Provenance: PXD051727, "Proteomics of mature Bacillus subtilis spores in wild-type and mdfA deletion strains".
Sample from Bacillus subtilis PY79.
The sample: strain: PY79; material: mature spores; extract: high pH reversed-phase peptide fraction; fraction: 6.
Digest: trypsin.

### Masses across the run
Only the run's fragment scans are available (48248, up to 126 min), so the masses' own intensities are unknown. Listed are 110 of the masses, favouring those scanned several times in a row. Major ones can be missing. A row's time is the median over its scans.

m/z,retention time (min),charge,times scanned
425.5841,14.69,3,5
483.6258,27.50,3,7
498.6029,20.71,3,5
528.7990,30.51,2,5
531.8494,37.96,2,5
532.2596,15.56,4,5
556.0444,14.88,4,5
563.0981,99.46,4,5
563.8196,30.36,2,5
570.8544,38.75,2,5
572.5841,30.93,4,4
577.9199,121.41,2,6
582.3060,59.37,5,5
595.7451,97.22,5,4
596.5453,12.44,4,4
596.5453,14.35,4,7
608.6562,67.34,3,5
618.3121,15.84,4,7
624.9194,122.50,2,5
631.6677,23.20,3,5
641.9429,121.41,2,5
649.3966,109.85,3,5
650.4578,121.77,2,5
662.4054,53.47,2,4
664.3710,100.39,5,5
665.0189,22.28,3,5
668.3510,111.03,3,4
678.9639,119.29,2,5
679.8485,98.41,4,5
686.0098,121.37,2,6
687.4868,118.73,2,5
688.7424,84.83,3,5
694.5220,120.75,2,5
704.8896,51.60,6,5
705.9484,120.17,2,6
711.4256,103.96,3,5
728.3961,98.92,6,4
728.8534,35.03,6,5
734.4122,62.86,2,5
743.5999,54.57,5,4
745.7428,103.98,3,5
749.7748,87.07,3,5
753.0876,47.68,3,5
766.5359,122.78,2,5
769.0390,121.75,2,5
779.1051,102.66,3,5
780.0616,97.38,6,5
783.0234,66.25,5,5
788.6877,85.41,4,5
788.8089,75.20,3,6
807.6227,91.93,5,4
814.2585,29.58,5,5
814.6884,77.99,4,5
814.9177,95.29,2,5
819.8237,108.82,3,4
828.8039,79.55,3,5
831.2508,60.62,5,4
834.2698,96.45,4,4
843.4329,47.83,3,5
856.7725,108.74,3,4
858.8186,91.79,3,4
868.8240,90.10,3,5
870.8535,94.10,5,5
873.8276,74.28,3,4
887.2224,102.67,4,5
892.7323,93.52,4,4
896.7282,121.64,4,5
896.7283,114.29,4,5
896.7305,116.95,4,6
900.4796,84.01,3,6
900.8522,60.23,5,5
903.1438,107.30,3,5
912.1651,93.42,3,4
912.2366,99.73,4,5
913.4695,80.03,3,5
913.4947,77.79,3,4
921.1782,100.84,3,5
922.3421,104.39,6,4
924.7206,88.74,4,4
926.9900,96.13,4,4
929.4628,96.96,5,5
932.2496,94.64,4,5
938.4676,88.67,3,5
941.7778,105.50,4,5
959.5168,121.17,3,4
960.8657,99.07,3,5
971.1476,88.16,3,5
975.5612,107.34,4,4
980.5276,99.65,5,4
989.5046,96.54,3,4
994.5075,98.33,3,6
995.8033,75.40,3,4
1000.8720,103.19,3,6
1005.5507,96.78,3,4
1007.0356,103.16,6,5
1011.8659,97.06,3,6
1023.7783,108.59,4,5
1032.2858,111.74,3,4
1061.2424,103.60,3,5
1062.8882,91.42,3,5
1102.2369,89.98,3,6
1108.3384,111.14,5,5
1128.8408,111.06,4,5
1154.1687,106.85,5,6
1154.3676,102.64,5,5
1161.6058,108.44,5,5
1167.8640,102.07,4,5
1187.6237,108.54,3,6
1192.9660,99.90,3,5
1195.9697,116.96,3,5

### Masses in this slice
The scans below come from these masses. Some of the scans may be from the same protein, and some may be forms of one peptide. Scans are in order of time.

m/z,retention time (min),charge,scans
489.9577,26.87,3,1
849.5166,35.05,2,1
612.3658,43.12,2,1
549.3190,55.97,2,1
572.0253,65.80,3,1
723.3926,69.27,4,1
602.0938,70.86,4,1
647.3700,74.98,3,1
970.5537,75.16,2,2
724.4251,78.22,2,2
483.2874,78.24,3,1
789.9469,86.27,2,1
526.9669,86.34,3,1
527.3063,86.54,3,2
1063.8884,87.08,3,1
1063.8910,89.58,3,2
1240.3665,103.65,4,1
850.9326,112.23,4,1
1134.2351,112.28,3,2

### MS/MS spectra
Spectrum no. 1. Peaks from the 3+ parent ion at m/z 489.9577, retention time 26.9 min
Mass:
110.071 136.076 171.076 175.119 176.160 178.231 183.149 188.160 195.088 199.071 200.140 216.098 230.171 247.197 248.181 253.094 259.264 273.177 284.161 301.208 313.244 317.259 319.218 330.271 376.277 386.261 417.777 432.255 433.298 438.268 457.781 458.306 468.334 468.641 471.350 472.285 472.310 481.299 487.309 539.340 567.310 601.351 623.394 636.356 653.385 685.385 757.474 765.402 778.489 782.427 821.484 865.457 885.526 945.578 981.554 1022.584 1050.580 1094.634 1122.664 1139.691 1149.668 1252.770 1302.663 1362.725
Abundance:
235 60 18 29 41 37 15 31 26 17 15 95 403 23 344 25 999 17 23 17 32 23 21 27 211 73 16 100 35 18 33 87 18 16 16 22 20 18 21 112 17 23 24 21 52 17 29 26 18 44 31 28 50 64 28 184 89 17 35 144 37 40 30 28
Leading candidate: TNIK[TMT6plex]ENYK[TMT6plex]
Chance of being right: 99%
Peaks accounted for: {"whole tag": 230.171, "y1": 376.277, "y5": 1139.691, "y2": 539.340, "b2": 216.098, "imm. Y": 136.076, "y3": 653.385, "y4": 782.427, "y6": 1252.770, "y5-NH3": 1122.664, "y4-NH3": 765.402, "y3-NH3": 636.356, "b2-NH3": 199.071}

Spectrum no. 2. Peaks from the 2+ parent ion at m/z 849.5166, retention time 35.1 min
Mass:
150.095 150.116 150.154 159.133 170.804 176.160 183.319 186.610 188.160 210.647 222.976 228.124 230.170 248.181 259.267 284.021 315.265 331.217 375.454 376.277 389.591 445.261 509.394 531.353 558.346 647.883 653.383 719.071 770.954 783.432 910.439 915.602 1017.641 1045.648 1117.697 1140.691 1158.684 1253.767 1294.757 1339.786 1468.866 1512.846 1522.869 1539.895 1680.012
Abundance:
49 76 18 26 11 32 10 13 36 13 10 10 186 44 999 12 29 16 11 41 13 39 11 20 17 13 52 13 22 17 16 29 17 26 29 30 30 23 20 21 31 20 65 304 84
Leading candidate: [TMT6plex]-TNIK[TMT6plex]ENYK[TMT6plex] with an M+1 precursor
Chance of being right: 90%
Peaks accounted for: {"whole tag": 230.170, "y3": 653.383, "y1": 376.277, "b2": 445.261, "b6": 1158.684, "b4": 915.602, "b3": 558.346, "b1": 331.217}

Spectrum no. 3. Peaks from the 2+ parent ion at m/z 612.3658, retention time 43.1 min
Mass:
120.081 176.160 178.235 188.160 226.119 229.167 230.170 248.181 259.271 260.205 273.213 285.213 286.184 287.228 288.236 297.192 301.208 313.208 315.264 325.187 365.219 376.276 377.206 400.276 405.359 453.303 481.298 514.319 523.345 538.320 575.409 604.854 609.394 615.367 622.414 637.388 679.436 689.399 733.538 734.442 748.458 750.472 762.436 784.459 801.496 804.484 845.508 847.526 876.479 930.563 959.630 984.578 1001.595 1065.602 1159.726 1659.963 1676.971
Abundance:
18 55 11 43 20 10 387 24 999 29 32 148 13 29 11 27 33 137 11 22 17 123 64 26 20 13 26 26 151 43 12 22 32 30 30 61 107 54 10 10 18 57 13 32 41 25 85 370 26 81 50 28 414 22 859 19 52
Leading candidate: [TMT6plex]-M[Oxidation]PAGVFK[TMT6plex]
Chance of being right: 99%
Peaks accounted for: {"whole tag": 230.170, "y6": 847.526, "y2": 523.345, "y1": 376.276, "y4": 679.436, "b1": 377.206, "b5-CH4SO": 637.388, "y5": 750.472, "b4-CH4SO": 538.320, "b6-CH4SO": 784.459, "y3": 622.414, "b3-CH4SO": 481.298, "imm. F": 120.081}
Apparently also in the isolation window: [TMT6plex]-AVNTFNPEK[TMT6plex]K[TMT6plex] [z=3] - b2 400.276, b3 514.319, b4 615.367, y2 733.538, b5 762.436, b6 876.479, y4 959.630

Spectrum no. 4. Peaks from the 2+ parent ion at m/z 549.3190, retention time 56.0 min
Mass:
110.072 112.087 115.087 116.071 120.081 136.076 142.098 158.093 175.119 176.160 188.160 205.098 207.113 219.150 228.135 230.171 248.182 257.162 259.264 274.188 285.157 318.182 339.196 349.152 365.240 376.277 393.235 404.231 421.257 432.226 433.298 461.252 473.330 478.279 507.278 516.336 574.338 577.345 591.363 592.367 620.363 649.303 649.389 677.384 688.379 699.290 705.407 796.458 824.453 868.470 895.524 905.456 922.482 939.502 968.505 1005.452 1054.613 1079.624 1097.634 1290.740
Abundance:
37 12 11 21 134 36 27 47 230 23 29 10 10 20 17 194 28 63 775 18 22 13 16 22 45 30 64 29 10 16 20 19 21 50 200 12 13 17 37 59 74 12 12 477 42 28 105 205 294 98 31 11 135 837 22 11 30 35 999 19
Leading candidate: [TMT6plex]-YNLGFVR
Chance of being right: 99%
Peaks accounted for: {"p": 1097.634, "b4": 677.384, "b5": 824.453, "y1": 175.119, "a5": 796.458, "b2": 507.278, "whole tag": 230.171, "imm. F": 120.081, "y6": 705.407, "b3": 620.363, "b1": 393.235, "y2-NH3": 257.162, "a3": 592.367, "y4": 478.279, "y1-NH3": 158.093, "a1": 365.240, "y6-NH3": 688.379, "y5": 591.363, "imm. Y": 136.076, "y3-NH3": 404.231, "internal NLG": 285.157, "y4-NH3": 461.252, "y2": 274.188, "internal NLGF": 432.226, "internal LGF": 318.182, "y5-NH3": 574.338, "a4": 649.389, "imm. R-NH3": 112.087, "y3": 421.257}

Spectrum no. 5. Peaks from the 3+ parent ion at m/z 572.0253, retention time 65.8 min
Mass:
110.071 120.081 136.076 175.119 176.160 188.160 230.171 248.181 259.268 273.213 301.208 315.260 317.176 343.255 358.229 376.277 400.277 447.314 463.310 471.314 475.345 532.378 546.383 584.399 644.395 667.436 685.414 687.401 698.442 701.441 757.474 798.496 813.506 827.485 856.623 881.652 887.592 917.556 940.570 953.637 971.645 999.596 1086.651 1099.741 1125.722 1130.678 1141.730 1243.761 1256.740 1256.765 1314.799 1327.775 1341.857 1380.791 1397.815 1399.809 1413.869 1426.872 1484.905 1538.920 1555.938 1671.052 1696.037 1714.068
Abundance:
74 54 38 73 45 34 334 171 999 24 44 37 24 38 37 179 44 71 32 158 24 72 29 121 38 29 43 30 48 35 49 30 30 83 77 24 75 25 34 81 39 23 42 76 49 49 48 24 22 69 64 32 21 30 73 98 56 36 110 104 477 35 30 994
Leading candidate: [TMT6plex]-AVAINELIEK[TMT6plex]R
Chance of being right: 99%
Peaks accounted for: {"p": 1714.068, "whole tag": 230.171, "b3": 471.314, "b4": 584.399, "b6": 827.485, "y5": 887.592, "y1": 175.119, "y2": 532.378, "y9": 1314.799, "y10": 1413.869, "y4-NH3": 757.474, "y7": 1130.678, "b5": 698.442, "b2": 400.277, "b1": 301.208, "y3-NH3": 644.395, "b7": 940.570, "a1": 273.213, "y8": 1243.761}

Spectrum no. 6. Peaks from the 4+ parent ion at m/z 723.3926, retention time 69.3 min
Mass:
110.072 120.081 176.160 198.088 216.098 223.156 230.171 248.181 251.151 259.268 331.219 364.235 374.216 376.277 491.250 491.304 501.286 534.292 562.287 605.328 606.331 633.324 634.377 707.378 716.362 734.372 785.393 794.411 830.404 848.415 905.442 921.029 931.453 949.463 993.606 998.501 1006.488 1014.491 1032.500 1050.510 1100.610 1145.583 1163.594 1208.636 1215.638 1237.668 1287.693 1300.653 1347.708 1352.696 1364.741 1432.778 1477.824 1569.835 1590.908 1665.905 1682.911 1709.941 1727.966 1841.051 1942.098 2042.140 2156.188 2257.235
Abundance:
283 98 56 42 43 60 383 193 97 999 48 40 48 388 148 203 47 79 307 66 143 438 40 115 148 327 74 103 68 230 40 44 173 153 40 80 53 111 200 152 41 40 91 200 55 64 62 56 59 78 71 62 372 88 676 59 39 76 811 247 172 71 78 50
Leading candidate: [TMT6plex]-TC[Carbamidomethyl]AATNTTLHLIRPLGFSTDDK[TMT6plex]
Chance of being right: 99%
Peaks accounted for: {"y13": 1727.966, "y12": 1590.908, "b4": 633.324, "y1": 376.277, "whole tag": 230.171, "y11": 1477.824, "b5": 734.372, "b3": 562.287, "imm. H": 110.072, "y14": 1841.051, "b6": 848.415, "y2": 491.304, "b8-H2O": 1032.500, "y9": 1208.636, "b7-H2O": 931.453, "y15": 1942.098, "b7": 949.463, "b8": 1050.510, "b5-H2O": 716.362, "b2": 491.250, "y3": 606.331, "y4": 707.378, "y5": 794.411, "imm. F": 120.081, "internal LH": 251.151, "b9": 1163.594, "y7": 998.501, "a3": 534.292, "y10": 1364.741, "b6-H2O": 830.404, "a4": 605.328, "internal LH-CO": 223.156, "b13-NH3": 1665.905, "y10-NH3": 1347.708, "b10": 1300.653, "b1": 331.219, "y14(2+)": 921.029, "internal TN": 216.098, "internal TN-H2O": 198.088, "b9-H2O": 1145.583, "internal LHL": 364.235, "b13": 1682.911}

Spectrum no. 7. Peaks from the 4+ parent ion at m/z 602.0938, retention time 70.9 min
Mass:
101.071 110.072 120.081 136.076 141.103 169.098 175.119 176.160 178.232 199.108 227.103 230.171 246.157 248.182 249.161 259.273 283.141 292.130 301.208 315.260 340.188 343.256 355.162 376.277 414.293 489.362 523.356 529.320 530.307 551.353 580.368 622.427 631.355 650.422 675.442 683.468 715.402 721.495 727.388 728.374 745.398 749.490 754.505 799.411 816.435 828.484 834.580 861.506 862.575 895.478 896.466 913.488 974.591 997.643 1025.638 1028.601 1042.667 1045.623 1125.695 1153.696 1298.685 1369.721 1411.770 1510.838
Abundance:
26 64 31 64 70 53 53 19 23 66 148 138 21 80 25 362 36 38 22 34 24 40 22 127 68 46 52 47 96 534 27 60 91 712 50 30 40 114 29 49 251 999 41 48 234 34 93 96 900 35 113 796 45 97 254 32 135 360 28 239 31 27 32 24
Leading candidate: [TMT6plex]-ALHVVLYQPEIPANTGNIAR
Chance of being right: 99%
Peaks accounted for: {"b5": 749.490, "b6": 862.575, "y9": 913.488, "b4": 650.422, "b3": 551.353, "b7": 1025.638, "y7": 745.398, "b8": 1153.696, "y8": 816.435, "internal PE": 227.103, "whole tag": 230.171, "a5": 721.495, "y9-NH3": 896.466, "a7": 997.643, "y5": 530.307, "a6": 834.580, "y6": 631.355, "internal PA-CO": 141.103, "b2": 414.293, "internal PE-CO": 199.108, "imm. H": 110.072, "imm. Y": 136.076, "a4": 622.427, "internal PA": 169.098, "y1": 175.119, "a3": 523.356, "y7-NH3": 728.374, "y8-NH3": 799.411, "internal YQ": 292.130, "internal PAN": 283.141, "y9-H2O": 895.478, "y7-H2O": 727.388, "a8": 1125.695, "imm. Q": 101.071, "internal PEI": 340.188, "internal QPE": 355.162, "b1": 301.208, "y2": 246.157}

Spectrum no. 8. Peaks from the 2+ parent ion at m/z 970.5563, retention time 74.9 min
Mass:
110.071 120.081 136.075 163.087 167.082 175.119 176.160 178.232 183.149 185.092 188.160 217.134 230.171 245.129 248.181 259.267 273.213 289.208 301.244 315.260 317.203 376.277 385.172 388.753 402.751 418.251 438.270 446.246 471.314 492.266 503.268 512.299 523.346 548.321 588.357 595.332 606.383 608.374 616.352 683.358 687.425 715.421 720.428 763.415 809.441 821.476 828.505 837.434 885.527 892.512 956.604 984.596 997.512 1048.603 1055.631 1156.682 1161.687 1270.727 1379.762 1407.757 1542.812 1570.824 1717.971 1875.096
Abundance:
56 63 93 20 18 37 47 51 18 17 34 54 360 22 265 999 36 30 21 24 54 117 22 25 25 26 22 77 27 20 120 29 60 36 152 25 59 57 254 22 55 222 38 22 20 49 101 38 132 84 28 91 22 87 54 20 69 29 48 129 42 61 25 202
Leading candidate: [TMT6plex]-SEGLVLGVATNM[Oxidation]FK[TMT6plex]
Chance of being right: 90%
Peaks accounted for: {"whole tag": 230.171, "b4": 616.352, "b5": 715.421, "a4": 588.357, "b7": 885.527, "b3": 503.268, "y1": 376.277, "b6": 828.505, "b8": 984.596, "y8-CH4SO": 1048.603, "y6-CH4SO": 892.512, "b2": 446.246, "y9-CH4SO": 1161.687, "imm. F": 120.081, "y2": 523.346, "y3-CH4SO": 606.383, "a5": 687.425, "b1": 317.203, "b9": 1055.631, "y5-CH4SO": 821.476, "y4-CH4SO": 720.428, "a1": 289.208, "b11": 1270.727, "a8": 956.604, "a2": 418.251, "b10": 1156.682}

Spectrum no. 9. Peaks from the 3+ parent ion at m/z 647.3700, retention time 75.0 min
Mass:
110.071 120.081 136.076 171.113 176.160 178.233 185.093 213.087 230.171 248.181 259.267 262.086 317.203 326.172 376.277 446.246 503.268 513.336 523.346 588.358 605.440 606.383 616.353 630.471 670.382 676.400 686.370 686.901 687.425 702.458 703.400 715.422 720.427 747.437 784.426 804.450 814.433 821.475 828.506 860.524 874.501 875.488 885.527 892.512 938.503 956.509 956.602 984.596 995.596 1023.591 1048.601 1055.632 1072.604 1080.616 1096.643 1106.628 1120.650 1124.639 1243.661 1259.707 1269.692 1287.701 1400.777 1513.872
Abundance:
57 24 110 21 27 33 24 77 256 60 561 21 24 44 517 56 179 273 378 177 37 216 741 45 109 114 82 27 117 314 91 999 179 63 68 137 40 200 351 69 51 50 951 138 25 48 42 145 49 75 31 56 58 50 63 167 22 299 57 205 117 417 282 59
Same neutral mass as scan 8, in a different charge state and at about the same time. Shared peaks include scan 8's b4, b5, b6, b7, b8, b9, y1 and y2.
Leading candidate: [TMT6plex]-SEGLVLGVATNM[Oxidation]FK[TMT6plex]
Chance of being right: 99%
Peaks accounted for: {"b5": 715.422, "b7": 885.527, "b4": 616.353, "y1": 376.277, "y2": 523.346, "b6": 828.506, "whole tag": 230.171, "y3-CH4SO": 606.383, "y5-CH4SO": 821.475, "y4-CH4SO": 720.427, "b3": 503.268, "a4": 588.358, "b8": 984.596, "y6-CH4SO": 892.512, "a5": 687.425, "y3": 670.382, "y4": 784.426, "b9": 1055.632, "b2": 446.246, "y6": 956.509, "a8": 956.602, "y8-CH4SO": 1048.601, "y6-H2O": 938.503, "b1": 317.203, "imm. F": 120.081, "internal NM[Oxidation]": 262.086, "internal GL": 171.113}

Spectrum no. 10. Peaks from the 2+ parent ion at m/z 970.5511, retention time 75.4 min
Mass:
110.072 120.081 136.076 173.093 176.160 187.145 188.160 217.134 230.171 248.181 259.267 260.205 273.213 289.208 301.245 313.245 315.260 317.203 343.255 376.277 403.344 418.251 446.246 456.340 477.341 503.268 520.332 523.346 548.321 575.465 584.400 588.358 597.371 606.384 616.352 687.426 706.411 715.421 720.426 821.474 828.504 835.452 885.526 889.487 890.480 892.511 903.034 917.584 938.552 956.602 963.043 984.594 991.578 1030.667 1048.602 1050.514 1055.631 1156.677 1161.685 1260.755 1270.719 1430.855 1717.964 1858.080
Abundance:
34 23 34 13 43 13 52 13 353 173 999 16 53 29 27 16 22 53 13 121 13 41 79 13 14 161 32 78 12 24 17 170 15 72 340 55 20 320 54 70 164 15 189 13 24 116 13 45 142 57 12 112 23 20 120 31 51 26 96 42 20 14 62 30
Same neutral mass as scan 9, in a different charge state and at about the same time. Shared peaks include that scan's b4, b5, b6, b7, b8, b9, y1 and y2.
Leading candidate: [TMT6plex]-SEGLVLGVATNM[Oxidation]FK[TMT6plex]
Chance of being right: 99%
Peaks accounted for: {"whole tag": 230.171, "b4": 616.352, "b5": 715.421, "b7": 885.526, "a4": 588.358, "b6": 828.504, "b3": 503.268, "p-CH4SO(2+)": 938.552, "y1": 376.277, "y8-CH4SO": 1048.602, "y6-CH4SO": 892.511, "b8": 984.594, "y9-CH4SO": 1161.685, "b2": 446.246, "y2": 523.346, "y3-CH4SO": 606.384, "y5-CH4SO": 821.474, "a8": 956.602, "a5": 687.426, "y4-CH4SO": 720.426, "b1": 317.203, "b9": 1055.631, "y10-CH4SO": 1260.755, "a2": 418.251, "a1": 289.208, "b10": 1156.677, "y7-CH4SO": 991.578, "imm. F": 120.081, "b11": 1270.719, "y12-CH4SO": 1430.855}

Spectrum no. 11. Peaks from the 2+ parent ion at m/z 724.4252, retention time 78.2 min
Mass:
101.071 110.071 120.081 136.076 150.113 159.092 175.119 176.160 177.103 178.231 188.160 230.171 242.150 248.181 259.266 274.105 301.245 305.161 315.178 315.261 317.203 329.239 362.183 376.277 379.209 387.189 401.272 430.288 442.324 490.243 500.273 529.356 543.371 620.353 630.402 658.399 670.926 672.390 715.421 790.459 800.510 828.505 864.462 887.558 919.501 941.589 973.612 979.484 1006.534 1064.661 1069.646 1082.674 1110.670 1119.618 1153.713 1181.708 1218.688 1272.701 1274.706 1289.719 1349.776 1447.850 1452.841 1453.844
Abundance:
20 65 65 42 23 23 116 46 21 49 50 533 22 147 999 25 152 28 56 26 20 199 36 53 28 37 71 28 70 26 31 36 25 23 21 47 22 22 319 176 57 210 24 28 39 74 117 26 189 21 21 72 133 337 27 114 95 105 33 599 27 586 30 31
Leading candidate: [TMT6plex]-VISEGILQGFR
Chance of being right: 99%
Peaks accounted for: {"p": 1447.850, "whole tag": 230.171, "y10": 1119.618, "b5": 715.421, "b6": 828.505, "b1": 329.239, "y9": 1006.534, "y7": 790.459, "a1": 301.245, "y1": 175.119, "b7": 941.589, "b2": 442.324, "imm. F": 120.081, "a6": 800.510, "b4": 658.399, "y8": 919.501, "internal ISEG": 387.189, "y3-NH3": 362.183, "b3": 529.356, "y3": 379.209, "y2-NH3": 305.161, "y4-NH3": 490.243, "internal SEG": 274.105, "y5": 620.353, "b8": 1069.646, "a4": 630.402, "imm. Q": 101.071}

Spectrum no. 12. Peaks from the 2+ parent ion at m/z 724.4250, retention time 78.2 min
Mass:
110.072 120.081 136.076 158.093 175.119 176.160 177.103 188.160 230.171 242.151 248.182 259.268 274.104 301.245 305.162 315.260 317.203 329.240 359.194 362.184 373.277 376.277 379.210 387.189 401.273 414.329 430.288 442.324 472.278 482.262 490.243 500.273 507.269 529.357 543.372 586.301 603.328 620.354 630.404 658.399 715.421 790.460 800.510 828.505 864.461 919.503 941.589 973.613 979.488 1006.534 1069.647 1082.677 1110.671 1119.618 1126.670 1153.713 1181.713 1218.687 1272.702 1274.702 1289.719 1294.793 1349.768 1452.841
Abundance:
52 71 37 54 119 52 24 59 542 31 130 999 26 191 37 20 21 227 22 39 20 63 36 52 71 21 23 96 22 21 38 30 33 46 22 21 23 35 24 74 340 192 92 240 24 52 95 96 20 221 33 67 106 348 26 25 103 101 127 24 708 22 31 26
The same precursor as scan 11 and at about the same time. Shared peaks include that scan's b8, y1, y3, y5, y7, y8, y9 and y10.
Leading candidate: [TMT6plex]-VISEGILQGFR
Chance of being right: 99%
Peaks accounted for: {"whole tag": 230.171, "y10": 1119.618, "b5": 715.421, "b6": 828.505, "b1": 329.240, "y9": 1006.534, "y7": 790.460, "a1": 301.245, "y1": 175.119, "b2": 442.324, "b7": 941.589, "a6": 800.510, "b4": 658.399, "imm. F": 120.081, "y1-NH3": 158.093, "y8": 919.503, "internal ISEG": 387.189, "b3": 529.357, "y3-NH3": 362.184, "y4-NH3": 490.243, "y2-NH3": 305.162, "y3": 379.210, "y5": 620.354, "y4": 507.269, "b8": 1069.647, "internal LQ": 242.151, "b9": 1126.670, "internal SEG": 274.104, "a4": 630.404, "y5-NH3": 603.328, "a2": 414.329}

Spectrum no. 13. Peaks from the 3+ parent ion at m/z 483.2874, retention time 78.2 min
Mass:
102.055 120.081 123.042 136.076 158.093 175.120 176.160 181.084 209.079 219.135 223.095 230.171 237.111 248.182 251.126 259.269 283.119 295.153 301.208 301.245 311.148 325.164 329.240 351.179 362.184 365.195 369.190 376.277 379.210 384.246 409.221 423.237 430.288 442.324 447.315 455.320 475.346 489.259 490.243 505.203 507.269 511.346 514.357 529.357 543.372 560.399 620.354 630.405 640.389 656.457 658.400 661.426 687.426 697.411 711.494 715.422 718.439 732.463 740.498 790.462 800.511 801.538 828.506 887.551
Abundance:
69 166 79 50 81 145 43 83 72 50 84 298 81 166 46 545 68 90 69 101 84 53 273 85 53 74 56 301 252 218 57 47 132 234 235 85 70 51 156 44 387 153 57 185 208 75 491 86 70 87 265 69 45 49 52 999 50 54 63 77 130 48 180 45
Same neutral mass as scan 11, in a different charge state and at about the same time. Shared peaks include that scan's b3, b4, b5, b6, y1, y3, y5 and y7.
Leading candidate: [TMT6plex]-VISEGILQGFR
Chance of being right: 99%
Peaks accounted for: {"b5": 715.422, "y5": 620.354, "y4": 507.269, "whole tag": 230.171, "b1": 329.240, "b4": 658.400, "y3": 379.210, "b2": 442.324, "b3": 529.357, "b6": 828.506, "imm. F": 120.081, "y4-NH3": 490.243, "b3-H2O": 511.346, "y1": 175.120, "a6": 800.511, "a1": 301.245, "a4": 630.405, "y1-NH3": 158.093, "y7": 790.462, "b4-H2O": 640.389, "imm. E": 102.055, "y3-NH3": 362.184, "y4-H2O": 489.259, "b5-H2O": 697.411, "a5": 687.426}

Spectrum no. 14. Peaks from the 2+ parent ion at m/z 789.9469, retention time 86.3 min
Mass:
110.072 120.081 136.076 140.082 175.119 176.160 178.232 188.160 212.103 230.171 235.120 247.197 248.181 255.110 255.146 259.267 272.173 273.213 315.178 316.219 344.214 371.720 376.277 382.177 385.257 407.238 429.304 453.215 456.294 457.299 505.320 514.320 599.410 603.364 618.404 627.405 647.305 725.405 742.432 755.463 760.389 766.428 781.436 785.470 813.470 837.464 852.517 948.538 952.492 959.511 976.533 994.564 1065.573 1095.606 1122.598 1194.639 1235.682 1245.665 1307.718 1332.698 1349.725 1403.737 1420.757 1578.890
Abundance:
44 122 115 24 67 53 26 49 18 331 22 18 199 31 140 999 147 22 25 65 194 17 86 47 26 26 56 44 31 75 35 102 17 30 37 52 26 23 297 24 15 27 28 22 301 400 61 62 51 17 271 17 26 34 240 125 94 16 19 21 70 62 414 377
Leading candidate: [TMT6plex]-NLGLDAYFAIPR
Chance of being right: 99%
Peaks accounted for: {"y7": 837.464, "p": 1578.890, "whole tag": 230.171, "b6": 813.470, "b5": 742.432, "b7": 976.533, "y10": 1122.598, "b1": 344.214, "y2": 272.173, "y2-NH3": 255.146, "b9": 1194.639, "imm. F": 120.081, "imm. Y": 136.076, "b3": 514.320, "y11": 1235.682, "b2": 457.299, "y1": 175.119, "a1": 316.219, "a7": 948.538, "a2": 429.304, "b4": 627.405, "y8": 952.492, "internal AYF": 382.177, "internal AYFA": 453.215, "y4": 456.294, "y5": 603.364, "p-NH3(2+)": 781.436, "y6": 766.428, "y3": 385.257, "y9": 1065.573, "b5-NH3": 725.405, "a6": 785.470, "b10": 1307.718, "b7-NH3": 959.511, "a4": 599.410}

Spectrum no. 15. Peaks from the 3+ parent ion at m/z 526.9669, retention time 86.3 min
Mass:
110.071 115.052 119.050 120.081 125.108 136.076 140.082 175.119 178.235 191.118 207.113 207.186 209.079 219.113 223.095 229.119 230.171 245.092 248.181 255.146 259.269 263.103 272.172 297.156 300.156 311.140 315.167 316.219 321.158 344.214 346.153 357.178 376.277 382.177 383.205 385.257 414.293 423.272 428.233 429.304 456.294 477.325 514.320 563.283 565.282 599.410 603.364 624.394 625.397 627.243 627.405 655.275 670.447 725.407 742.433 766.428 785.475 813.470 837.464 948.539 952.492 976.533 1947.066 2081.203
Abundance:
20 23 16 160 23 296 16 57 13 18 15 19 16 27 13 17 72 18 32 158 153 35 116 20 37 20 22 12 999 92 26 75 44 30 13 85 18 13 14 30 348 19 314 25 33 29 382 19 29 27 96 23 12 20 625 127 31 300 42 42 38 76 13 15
Same neutral mass as scan 14, at another charge and at about the same time. The peaks in common include scan 14's y1, y2, y3, y4, y5, y6, y7 and y8.
Leading candidate: [TMT6plex]-NLGLDAYFAIPR
Chance of being right: 99%
Peaks accounted for: {"b5": 742.433, "y5": 603.364, "y4": 456.294, "b3": 514.320, "b6": 813.470, "imm. Y": 136.076, "imm. F": 120.081, "y2-NH3": 255.146, "y6": 766.428, "y2": 272.172, "b4": 627.405, "b1": 344.214, "y3": 385.257, "b7": 976.533, "internal GLDA": 357.178, "whole tag": 230.171, "y1": 175.119, "a7": 948.539, "y7": 837.464, "y8": 952.492, "internal LDA": 300.156, "a6": 785.475, "internal AYF": 382.177, "a2": 429.304, "a4": 599.410, "internal FA": 219.113, "b5-NH3": 725.407, "internal YF": 311.140, "internal FA-CO": 191.118, "internal LD": 229.119, "a1": 316.219}

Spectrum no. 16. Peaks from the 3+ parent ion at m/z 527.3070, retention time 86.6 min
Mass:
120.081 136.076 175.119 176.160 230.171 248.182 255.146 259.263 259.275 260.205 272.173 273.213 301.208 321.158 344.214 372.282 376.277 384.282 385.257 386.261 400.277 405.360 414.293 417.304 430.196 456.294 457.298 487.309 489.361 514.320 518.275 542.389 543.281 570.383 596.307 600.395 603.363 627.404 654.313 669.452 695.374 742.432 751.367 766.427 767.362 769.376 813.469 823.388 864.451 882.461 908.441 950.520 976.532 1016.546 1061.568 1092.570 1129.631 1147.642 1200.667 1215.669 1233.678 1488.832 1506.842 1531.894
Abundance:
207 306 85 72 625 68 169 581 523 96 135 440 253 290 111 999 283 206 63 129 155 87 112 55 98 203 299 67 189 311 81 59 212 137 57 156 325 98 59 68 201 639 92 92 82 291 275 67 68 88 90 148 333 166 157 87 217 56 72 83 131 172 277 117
Leading candidate: [TMT6plex]-NLGLDAYFAIPR with an M+1 precursor
Chance of being right: 90%
Peaks accounted for: {"b5": 742.432, "whole tag": 230.171, "b7": 976.532, "y5": 603.363, "b3": 514.320, "imm. Y": 136.076, "b2": 457.298, "b6": 813.469, "imm. F": 120.081, "y4": 456.294, "y2-NH3": 255.146, "y2": 272.173, "b1": 344.214, "b4": 627.404, "y6": 766.427, "y1": 175.119, "y3": 385.257}

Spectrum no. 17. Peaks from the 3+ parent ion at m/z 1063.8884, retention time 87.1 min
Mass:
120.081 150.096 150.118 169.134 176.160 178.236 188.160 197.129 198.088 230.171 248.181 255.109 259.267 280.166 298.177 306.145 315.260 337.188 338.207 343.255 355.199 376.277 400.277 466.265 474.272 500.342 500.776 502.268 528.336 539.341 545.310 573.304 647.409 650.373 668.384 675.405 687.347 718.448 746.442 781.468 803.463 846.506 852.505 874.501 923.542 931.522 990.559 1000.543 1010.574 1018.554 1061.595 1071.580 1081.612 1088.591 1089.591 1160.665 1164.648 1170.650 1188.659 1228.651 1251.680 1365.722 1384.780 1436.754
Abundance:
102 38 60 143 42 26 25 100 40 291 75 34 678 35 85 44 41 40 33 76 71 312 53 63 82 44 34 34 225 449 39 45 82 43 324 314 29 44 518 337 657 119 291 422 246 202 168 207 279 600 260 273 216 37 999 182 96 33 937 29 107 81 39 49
Leading candidate: [TMT6plex]-IGQFAGAGSAVPVTGFANSM[Oxidation]ASAALEYK[TMT6plex]
Chance of being right: 99%
Peaks accounted for: {"b10": 1089.591, "b11": 1188.659, "b6": 803.463, "b9": 1018.554, "b5": 746.442, "y2": 539.341, "b7": 874.501, "y4": 781.468, "y3": 668.384, "b4": 675.405, "y1": 376.277, "whole tag": 230.171, "y5": 852.505, "y7": 1010.574, "b10-H2O": 1071.580, "a10": 1061.595, "y6": 923.542, "b3": 528.336, "y8": 1081.612, "b9-H2O": 1000.543, "b8": 931.522, "a11": 1160.665, "a9": 990.559, "internal VP-CO": 169.134, "a7": 846.506, "y10-CH4SO": 1251.680, "imm. F": 120.081, "internal VP": 197.129, "y9-CH4SO": 1164.648, "internal PVT": 298.177, "a4": 647.409, "y11-CH4SO": 1365.722, "b1": 343.255, "internal SAVP": 355.199, "b2": 400.277, "y12-CH4SO": 1436.754, "internal PVTGFA": 573.304, "internal TGF": 306.145, "a3": 500.342, "a5": 718.448, "y3-H2O": 650.373, "a1": 315.260, "b13": 1384.780, "internal PVT-H2O": 280.166, "internal PVTGF": 502.268, "b11-H2O": 1170.650, "y9": 1228.651}

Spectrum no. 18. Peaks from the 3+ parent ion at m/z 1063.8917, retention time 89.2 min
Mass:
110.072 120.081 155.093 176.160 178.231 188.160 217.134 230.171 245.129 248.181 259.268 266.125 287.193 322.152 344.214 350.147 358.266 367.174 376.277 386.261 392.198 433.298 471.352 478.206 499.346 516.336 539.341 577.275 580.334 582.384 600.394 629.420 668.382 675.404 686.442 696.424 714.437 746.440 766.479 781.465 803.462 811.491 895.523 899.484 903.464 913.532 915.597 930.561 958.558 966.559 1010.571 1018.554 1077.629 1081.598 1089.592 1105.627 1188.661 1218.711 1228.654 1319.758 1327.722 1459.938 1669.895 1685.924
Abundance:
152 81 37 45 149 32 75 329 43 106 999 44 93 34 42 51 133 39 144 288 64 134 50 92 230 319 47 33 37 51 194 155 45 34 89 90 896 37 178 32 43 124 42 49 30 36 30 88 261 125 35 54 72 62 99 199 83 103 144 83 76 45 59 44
Same precursor as scan 17, but 2 min later. Recurring here: that scan's b10, b11, y1, y2, y3, y4, y7 and y9.
Leading candidate: [TMT6plex]-IGQFAGAGSAVPVTGFANSM[Oxidation]ASAALEYK[TMT6plex]
Chance of being right: 90%
Peaks accounted for: {"whole tag": 230.171, "y1": 376.277, "y9": 1228.654, "y1-H2O": 358.266, "b10": 1089.592, "b11": 1188.661, "imm. F": 120.081, "b9": 1018.554, "y2": 539.341, "y3": 668.382, "b6": 803.462, "b5": 746.440, "y7": 1010.571, "b4": 675.404, "y4": 781.465}
Apparently also in the isolation window: [TMT6plex]-GVITNPFFLTPDHQVFDAEHLM[Oxidation]GK[TMT6plex] [z=3] - b2 386.261, y2 433.298, b3 499.346, y3 580.334, b4 600.394, b5 714.437, b6 811.491, b7 958.558, b8 1105.627, b9 1218.711, b10 1319.758

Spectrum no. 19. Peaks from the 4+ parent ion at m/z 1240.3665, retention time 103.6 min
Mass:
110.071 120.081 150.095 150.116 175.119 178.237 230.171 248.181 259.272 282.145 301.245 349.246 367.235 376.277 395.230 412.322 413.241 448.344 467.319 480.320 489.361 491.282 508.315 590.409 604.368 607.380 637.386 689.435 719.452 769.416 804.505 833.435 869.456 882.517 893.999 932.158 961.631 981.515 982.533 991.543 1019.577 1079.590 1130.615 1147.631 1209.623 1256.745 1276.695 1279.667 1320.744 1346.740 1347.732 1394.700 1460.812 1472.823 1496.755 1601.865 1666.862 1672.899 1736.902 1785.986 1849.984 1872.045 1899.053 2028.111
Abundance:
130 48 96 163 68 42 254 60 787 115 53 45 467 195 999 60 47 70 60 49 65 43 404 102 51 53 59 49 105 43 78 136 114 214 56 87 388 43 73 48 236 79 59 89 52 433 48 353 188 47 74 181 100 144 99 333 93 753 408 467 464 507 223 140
Leading candidate: no confident match

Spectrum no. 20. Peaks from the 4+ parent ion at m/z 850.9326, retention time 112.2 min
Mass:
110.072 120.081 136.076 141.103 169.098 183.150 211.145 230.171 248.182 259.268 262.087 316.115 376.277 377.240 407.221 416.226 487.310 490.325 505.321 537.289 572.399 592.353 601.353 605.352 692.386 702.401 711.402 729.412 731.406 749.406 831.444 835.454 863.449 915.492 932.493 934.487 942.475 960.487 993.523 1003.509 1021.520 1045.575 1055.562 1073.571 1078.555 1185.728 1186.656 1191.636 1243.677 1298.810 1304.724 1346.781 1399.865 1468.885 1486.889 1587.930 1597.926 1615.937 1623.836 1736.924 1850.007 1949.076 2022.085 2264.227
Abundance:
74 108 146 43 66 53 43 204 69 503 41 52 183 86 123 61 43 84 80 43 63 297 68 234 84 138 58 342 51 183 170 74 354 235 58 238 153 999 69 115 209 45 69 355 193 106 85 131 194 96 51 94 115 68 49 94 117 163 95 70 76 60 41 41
Leading candidate: [TMT6plex]-FIDSGNASPAFNM[Oxidation]ALDEALLYWHSEK[TMT6plex]
Chance of being right: 99%
Peaks accounted for: {"b6": 863.449, "y4": 729.412, "y3": 592.353, "b7": 934.487, "y5": 915.492, "b3": 605.352, "b8": 1021.520, "whole tag": 230.171, "y6": 1078.555, "b5": 749.406, "y1": 376.277, "imm. Y": 136.076, "y7": 1191.636, "b8-H2O": 1003.509, "imm. F": 120.081, "b1": 377.240, "b4": 692.386, "b2": 490.325, "y2": 505.321, "a6": 835.454, "imm. H": 110.072, "a8": 993.523, "internal PA": 169.098, "y4-H2O": 711.402, "internal DEA": 316.115, "y8": 1304.724, "y2-H2O": 487.310, "internal PA-CO": 141.103, "internal NM[Oxidation]": 262.087}

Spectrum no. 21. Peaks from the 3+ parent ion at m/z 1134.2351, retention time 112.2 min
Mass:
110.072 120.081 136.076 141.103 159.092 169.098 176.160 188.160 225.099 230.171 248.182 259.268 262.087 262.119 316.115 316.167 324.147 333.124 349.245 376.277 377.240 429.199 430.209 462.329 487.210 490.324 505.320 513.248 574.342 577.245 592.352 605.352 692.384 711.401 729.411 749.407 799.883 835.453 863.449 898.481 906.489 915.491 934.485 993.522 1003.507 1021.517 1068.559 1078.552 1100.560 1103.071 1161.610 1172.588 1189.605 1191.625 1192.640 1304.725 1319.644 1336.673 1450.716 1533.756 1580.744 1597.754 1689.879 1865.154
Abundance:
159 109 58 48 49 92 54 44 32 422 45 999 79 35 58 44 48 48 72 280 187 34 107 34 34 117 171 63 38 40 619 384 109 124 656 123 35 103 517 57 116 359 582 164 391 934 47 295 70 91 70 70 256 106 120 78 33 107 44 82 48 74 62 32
Same neutral mass as scan 20, at another charge and at about the same time. Shared peaks include scan 20's b8, y1, y2, y3, y4, y5, y6 and y8.
Leading candidate: [TMT6plex]-FIDSGNASPAFNM[Oxidation]ALDEALLYWHSEK[TMT6plex]
Chance of being right: 99%
Peaks accounted for: {"b8": 1021.517, "y4": 729.411, "y3": 592.352, "b7": 934.485, "b6": 863.449, "whole tag": 230.171, "b8-H2O": 1003.507, "b3": 605.352, "y5": 915.491, "y6": 1078.552, "y1": 376.277, "b10": 1189.605, "b1": 377.240, "y2": 505.320, "a8": 993.522, "imm. H": 110.072, "y4-H2O": 711.401, "b5": 749.407, "b2": 490.324, "a7": 906.489, "imm. F": 120.081, "b4": 692.384, "internal PAFN": 430.209, "b11": 1336.673, "a6": 835.453, "internal PA": 169.098, "b13-CH4SO": 1533.756, "internal NM[Oxidation]": 262.087, "y8": 1304.725, "b13": 1597.754, "a1": 349.245, "b10-NH3": 1172.588, "b9-H2O": 1100.560, "a10": 1161.610, "internal DEA": 316.115, "imm. Y": 136.076, "imm. W": 159.092, "internal PA-CO": 141.103, "b13-NH3": 1580.744, "internal NM[Oxidation]A": 333.124, "internal WH": 324.147, "internal PAF": 316.167, "b12": 1450.716, "internal PAFNM[Oxidation]": 577.245, "y3-H2O": 574.342, "internal FN": 262.119, "internal ALDE": 429.199, "a2": 462.329, "internal YWH": 487.210, "b11-NH3": 1319.644, "internal HS": 225.099}

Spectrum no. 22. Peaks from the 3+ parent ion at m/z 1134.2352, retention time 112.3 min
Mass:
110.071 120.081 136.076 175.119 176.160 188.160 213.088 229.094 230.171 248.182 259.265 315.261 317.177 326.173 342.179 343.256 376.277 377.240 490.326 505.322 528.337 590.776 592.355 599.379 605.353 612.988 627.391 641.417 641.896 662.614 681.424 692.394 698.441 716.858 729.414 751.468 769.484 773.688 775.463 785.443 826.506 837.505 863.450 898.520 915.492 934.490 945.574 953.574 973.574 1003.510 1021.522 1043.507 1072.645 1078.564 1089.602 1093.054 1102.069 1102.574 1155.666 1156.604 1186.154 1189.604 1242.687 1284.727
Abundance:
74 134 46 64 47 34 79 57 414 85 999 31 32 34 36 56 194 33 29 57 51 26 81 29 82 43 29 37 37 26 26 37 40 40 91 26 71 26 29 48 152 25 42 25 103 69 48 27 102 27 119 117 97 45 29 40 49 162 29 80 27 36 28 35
The same precursor as scan 21 and at about the same time. Recurring here: scan 21's b8, b10, y1, y2, y3, y4, y5 and y6.
Leading candidate: [TMT6plex]-FIDSGNASPAFNM[Oxidation]ALDEALLYWHSEK[TMT6plex]
Chance of being right: 99%
Peaks accounted for: {"whole tag": 230.171, "y1": 376.277, "imm. F": 120.081, "b8": 1021.522, "y5": 915.492, "y4": 729.414, "b3": 605.353, "y3": 592.355, "imm. H": 110.071, "b7": 934.490, "y2": 505.322, "imm. Y": 136.076, "y6": 1078.564, "b6": 863.450, "b10": 1189.604, "b1": 377.240, "b2": 490.326, "b8-H2O": 1003.510}

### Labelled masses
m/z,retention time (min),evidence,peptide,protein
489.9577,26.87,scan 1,TNIK[TMT6plex]ENYK[TMT6plex],spoVAC
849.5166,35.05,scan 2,[TMT6plex]-TNIK[TMT6plex]ENYK[TMT6plex] with an M+1 precursor,spoVAC
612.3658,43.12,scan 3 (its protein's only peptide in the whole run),[TMT6plex]-M[Oxidation]PAGVFK[TMT6plex],qcrC (rests on one peptide)
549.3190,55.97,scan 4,[TMT6plex]-YNLGFVR,lipM
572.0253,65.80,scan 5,[TMT6plex]-AVAINELIEK[TMT6plex]R,lipM
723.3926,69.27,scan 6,[TMT6plex]-TC[Carbamidomethyl]AATNTTLHLIRPLGFSTDDK[TMT6plex],cspR
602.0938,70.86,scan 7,[TMT6plex]-ALHVVLYQPEIPANTGNIAR,cspR
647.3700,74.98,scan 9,[TMT6plex]-SEGLVLGVATNM[Oxidation]FK[TMT6plex],spoVAC
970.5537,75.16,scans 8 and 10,[TMT6plex]-SEGLVLGVATNM[Oxidation]FK[TMT6plex],spoVAC
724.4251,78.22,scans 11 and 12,[TMT6plex]-VISEGILQGFR,lipM
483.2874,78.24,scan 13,[TMT6plex]-VISEGILQGFR,lipM
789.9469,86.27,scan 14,[TMT6plex]-NLGLDAYFAIPR,lipM
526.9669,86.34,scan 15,[TMT6plex]-NLGLDAYFAIPR,lipM
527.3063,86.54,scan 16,[TMT6plex]-NLGLDAYFAIPR with an M+1 precursor,lipM
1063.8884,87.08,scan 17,[TMT6plex]-IGQFAGAGSAVPVTGFANSM[Oxidation]ASAALEYK[TMT6plex],spoVAC
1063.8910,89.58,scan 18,[TMT6plex]-IGQFAGAGSAVPVTGFANSM[Oxidation]ASAALEYK[TMT6plex],spoVAC
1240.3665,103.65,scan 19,unknown,-
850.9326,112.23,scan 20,[TMT6plex]-FIDSGNASPAFNM[Oxidation]ALDEALLYWHSEK[TMT6plex],lipM
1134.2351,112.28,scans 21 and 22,[TMT6plex]-FIDSGNASPAFNM[Oxidation]ALDEALLYWHSEK[TMT6plex],lipM

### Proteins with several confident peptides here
- Scans 1, 2, 8, 9, 10, 17 and 18: 3 peptides of Stage V sporulation protein AC (spoVAC, P40868). These scans cover residues 2-9 and 81-122 of its 150 residues.
- Scans 4, 5, 11, 12, 13, 14, 15, 16, 20, 21 and 22: 5 peptides of Octanoyltransferase LipM (lipM, P54511). These scans cover residues 8-33, 69-75, 112-134 and 216-226 of its 278 residues.
- Scans 6 and 7: 2 peptides of Putative tRNA (cytidine(34)-2'-O)-methyltransferase (cspR, O31590). These scans cover residues 5-46 of its 160 residues.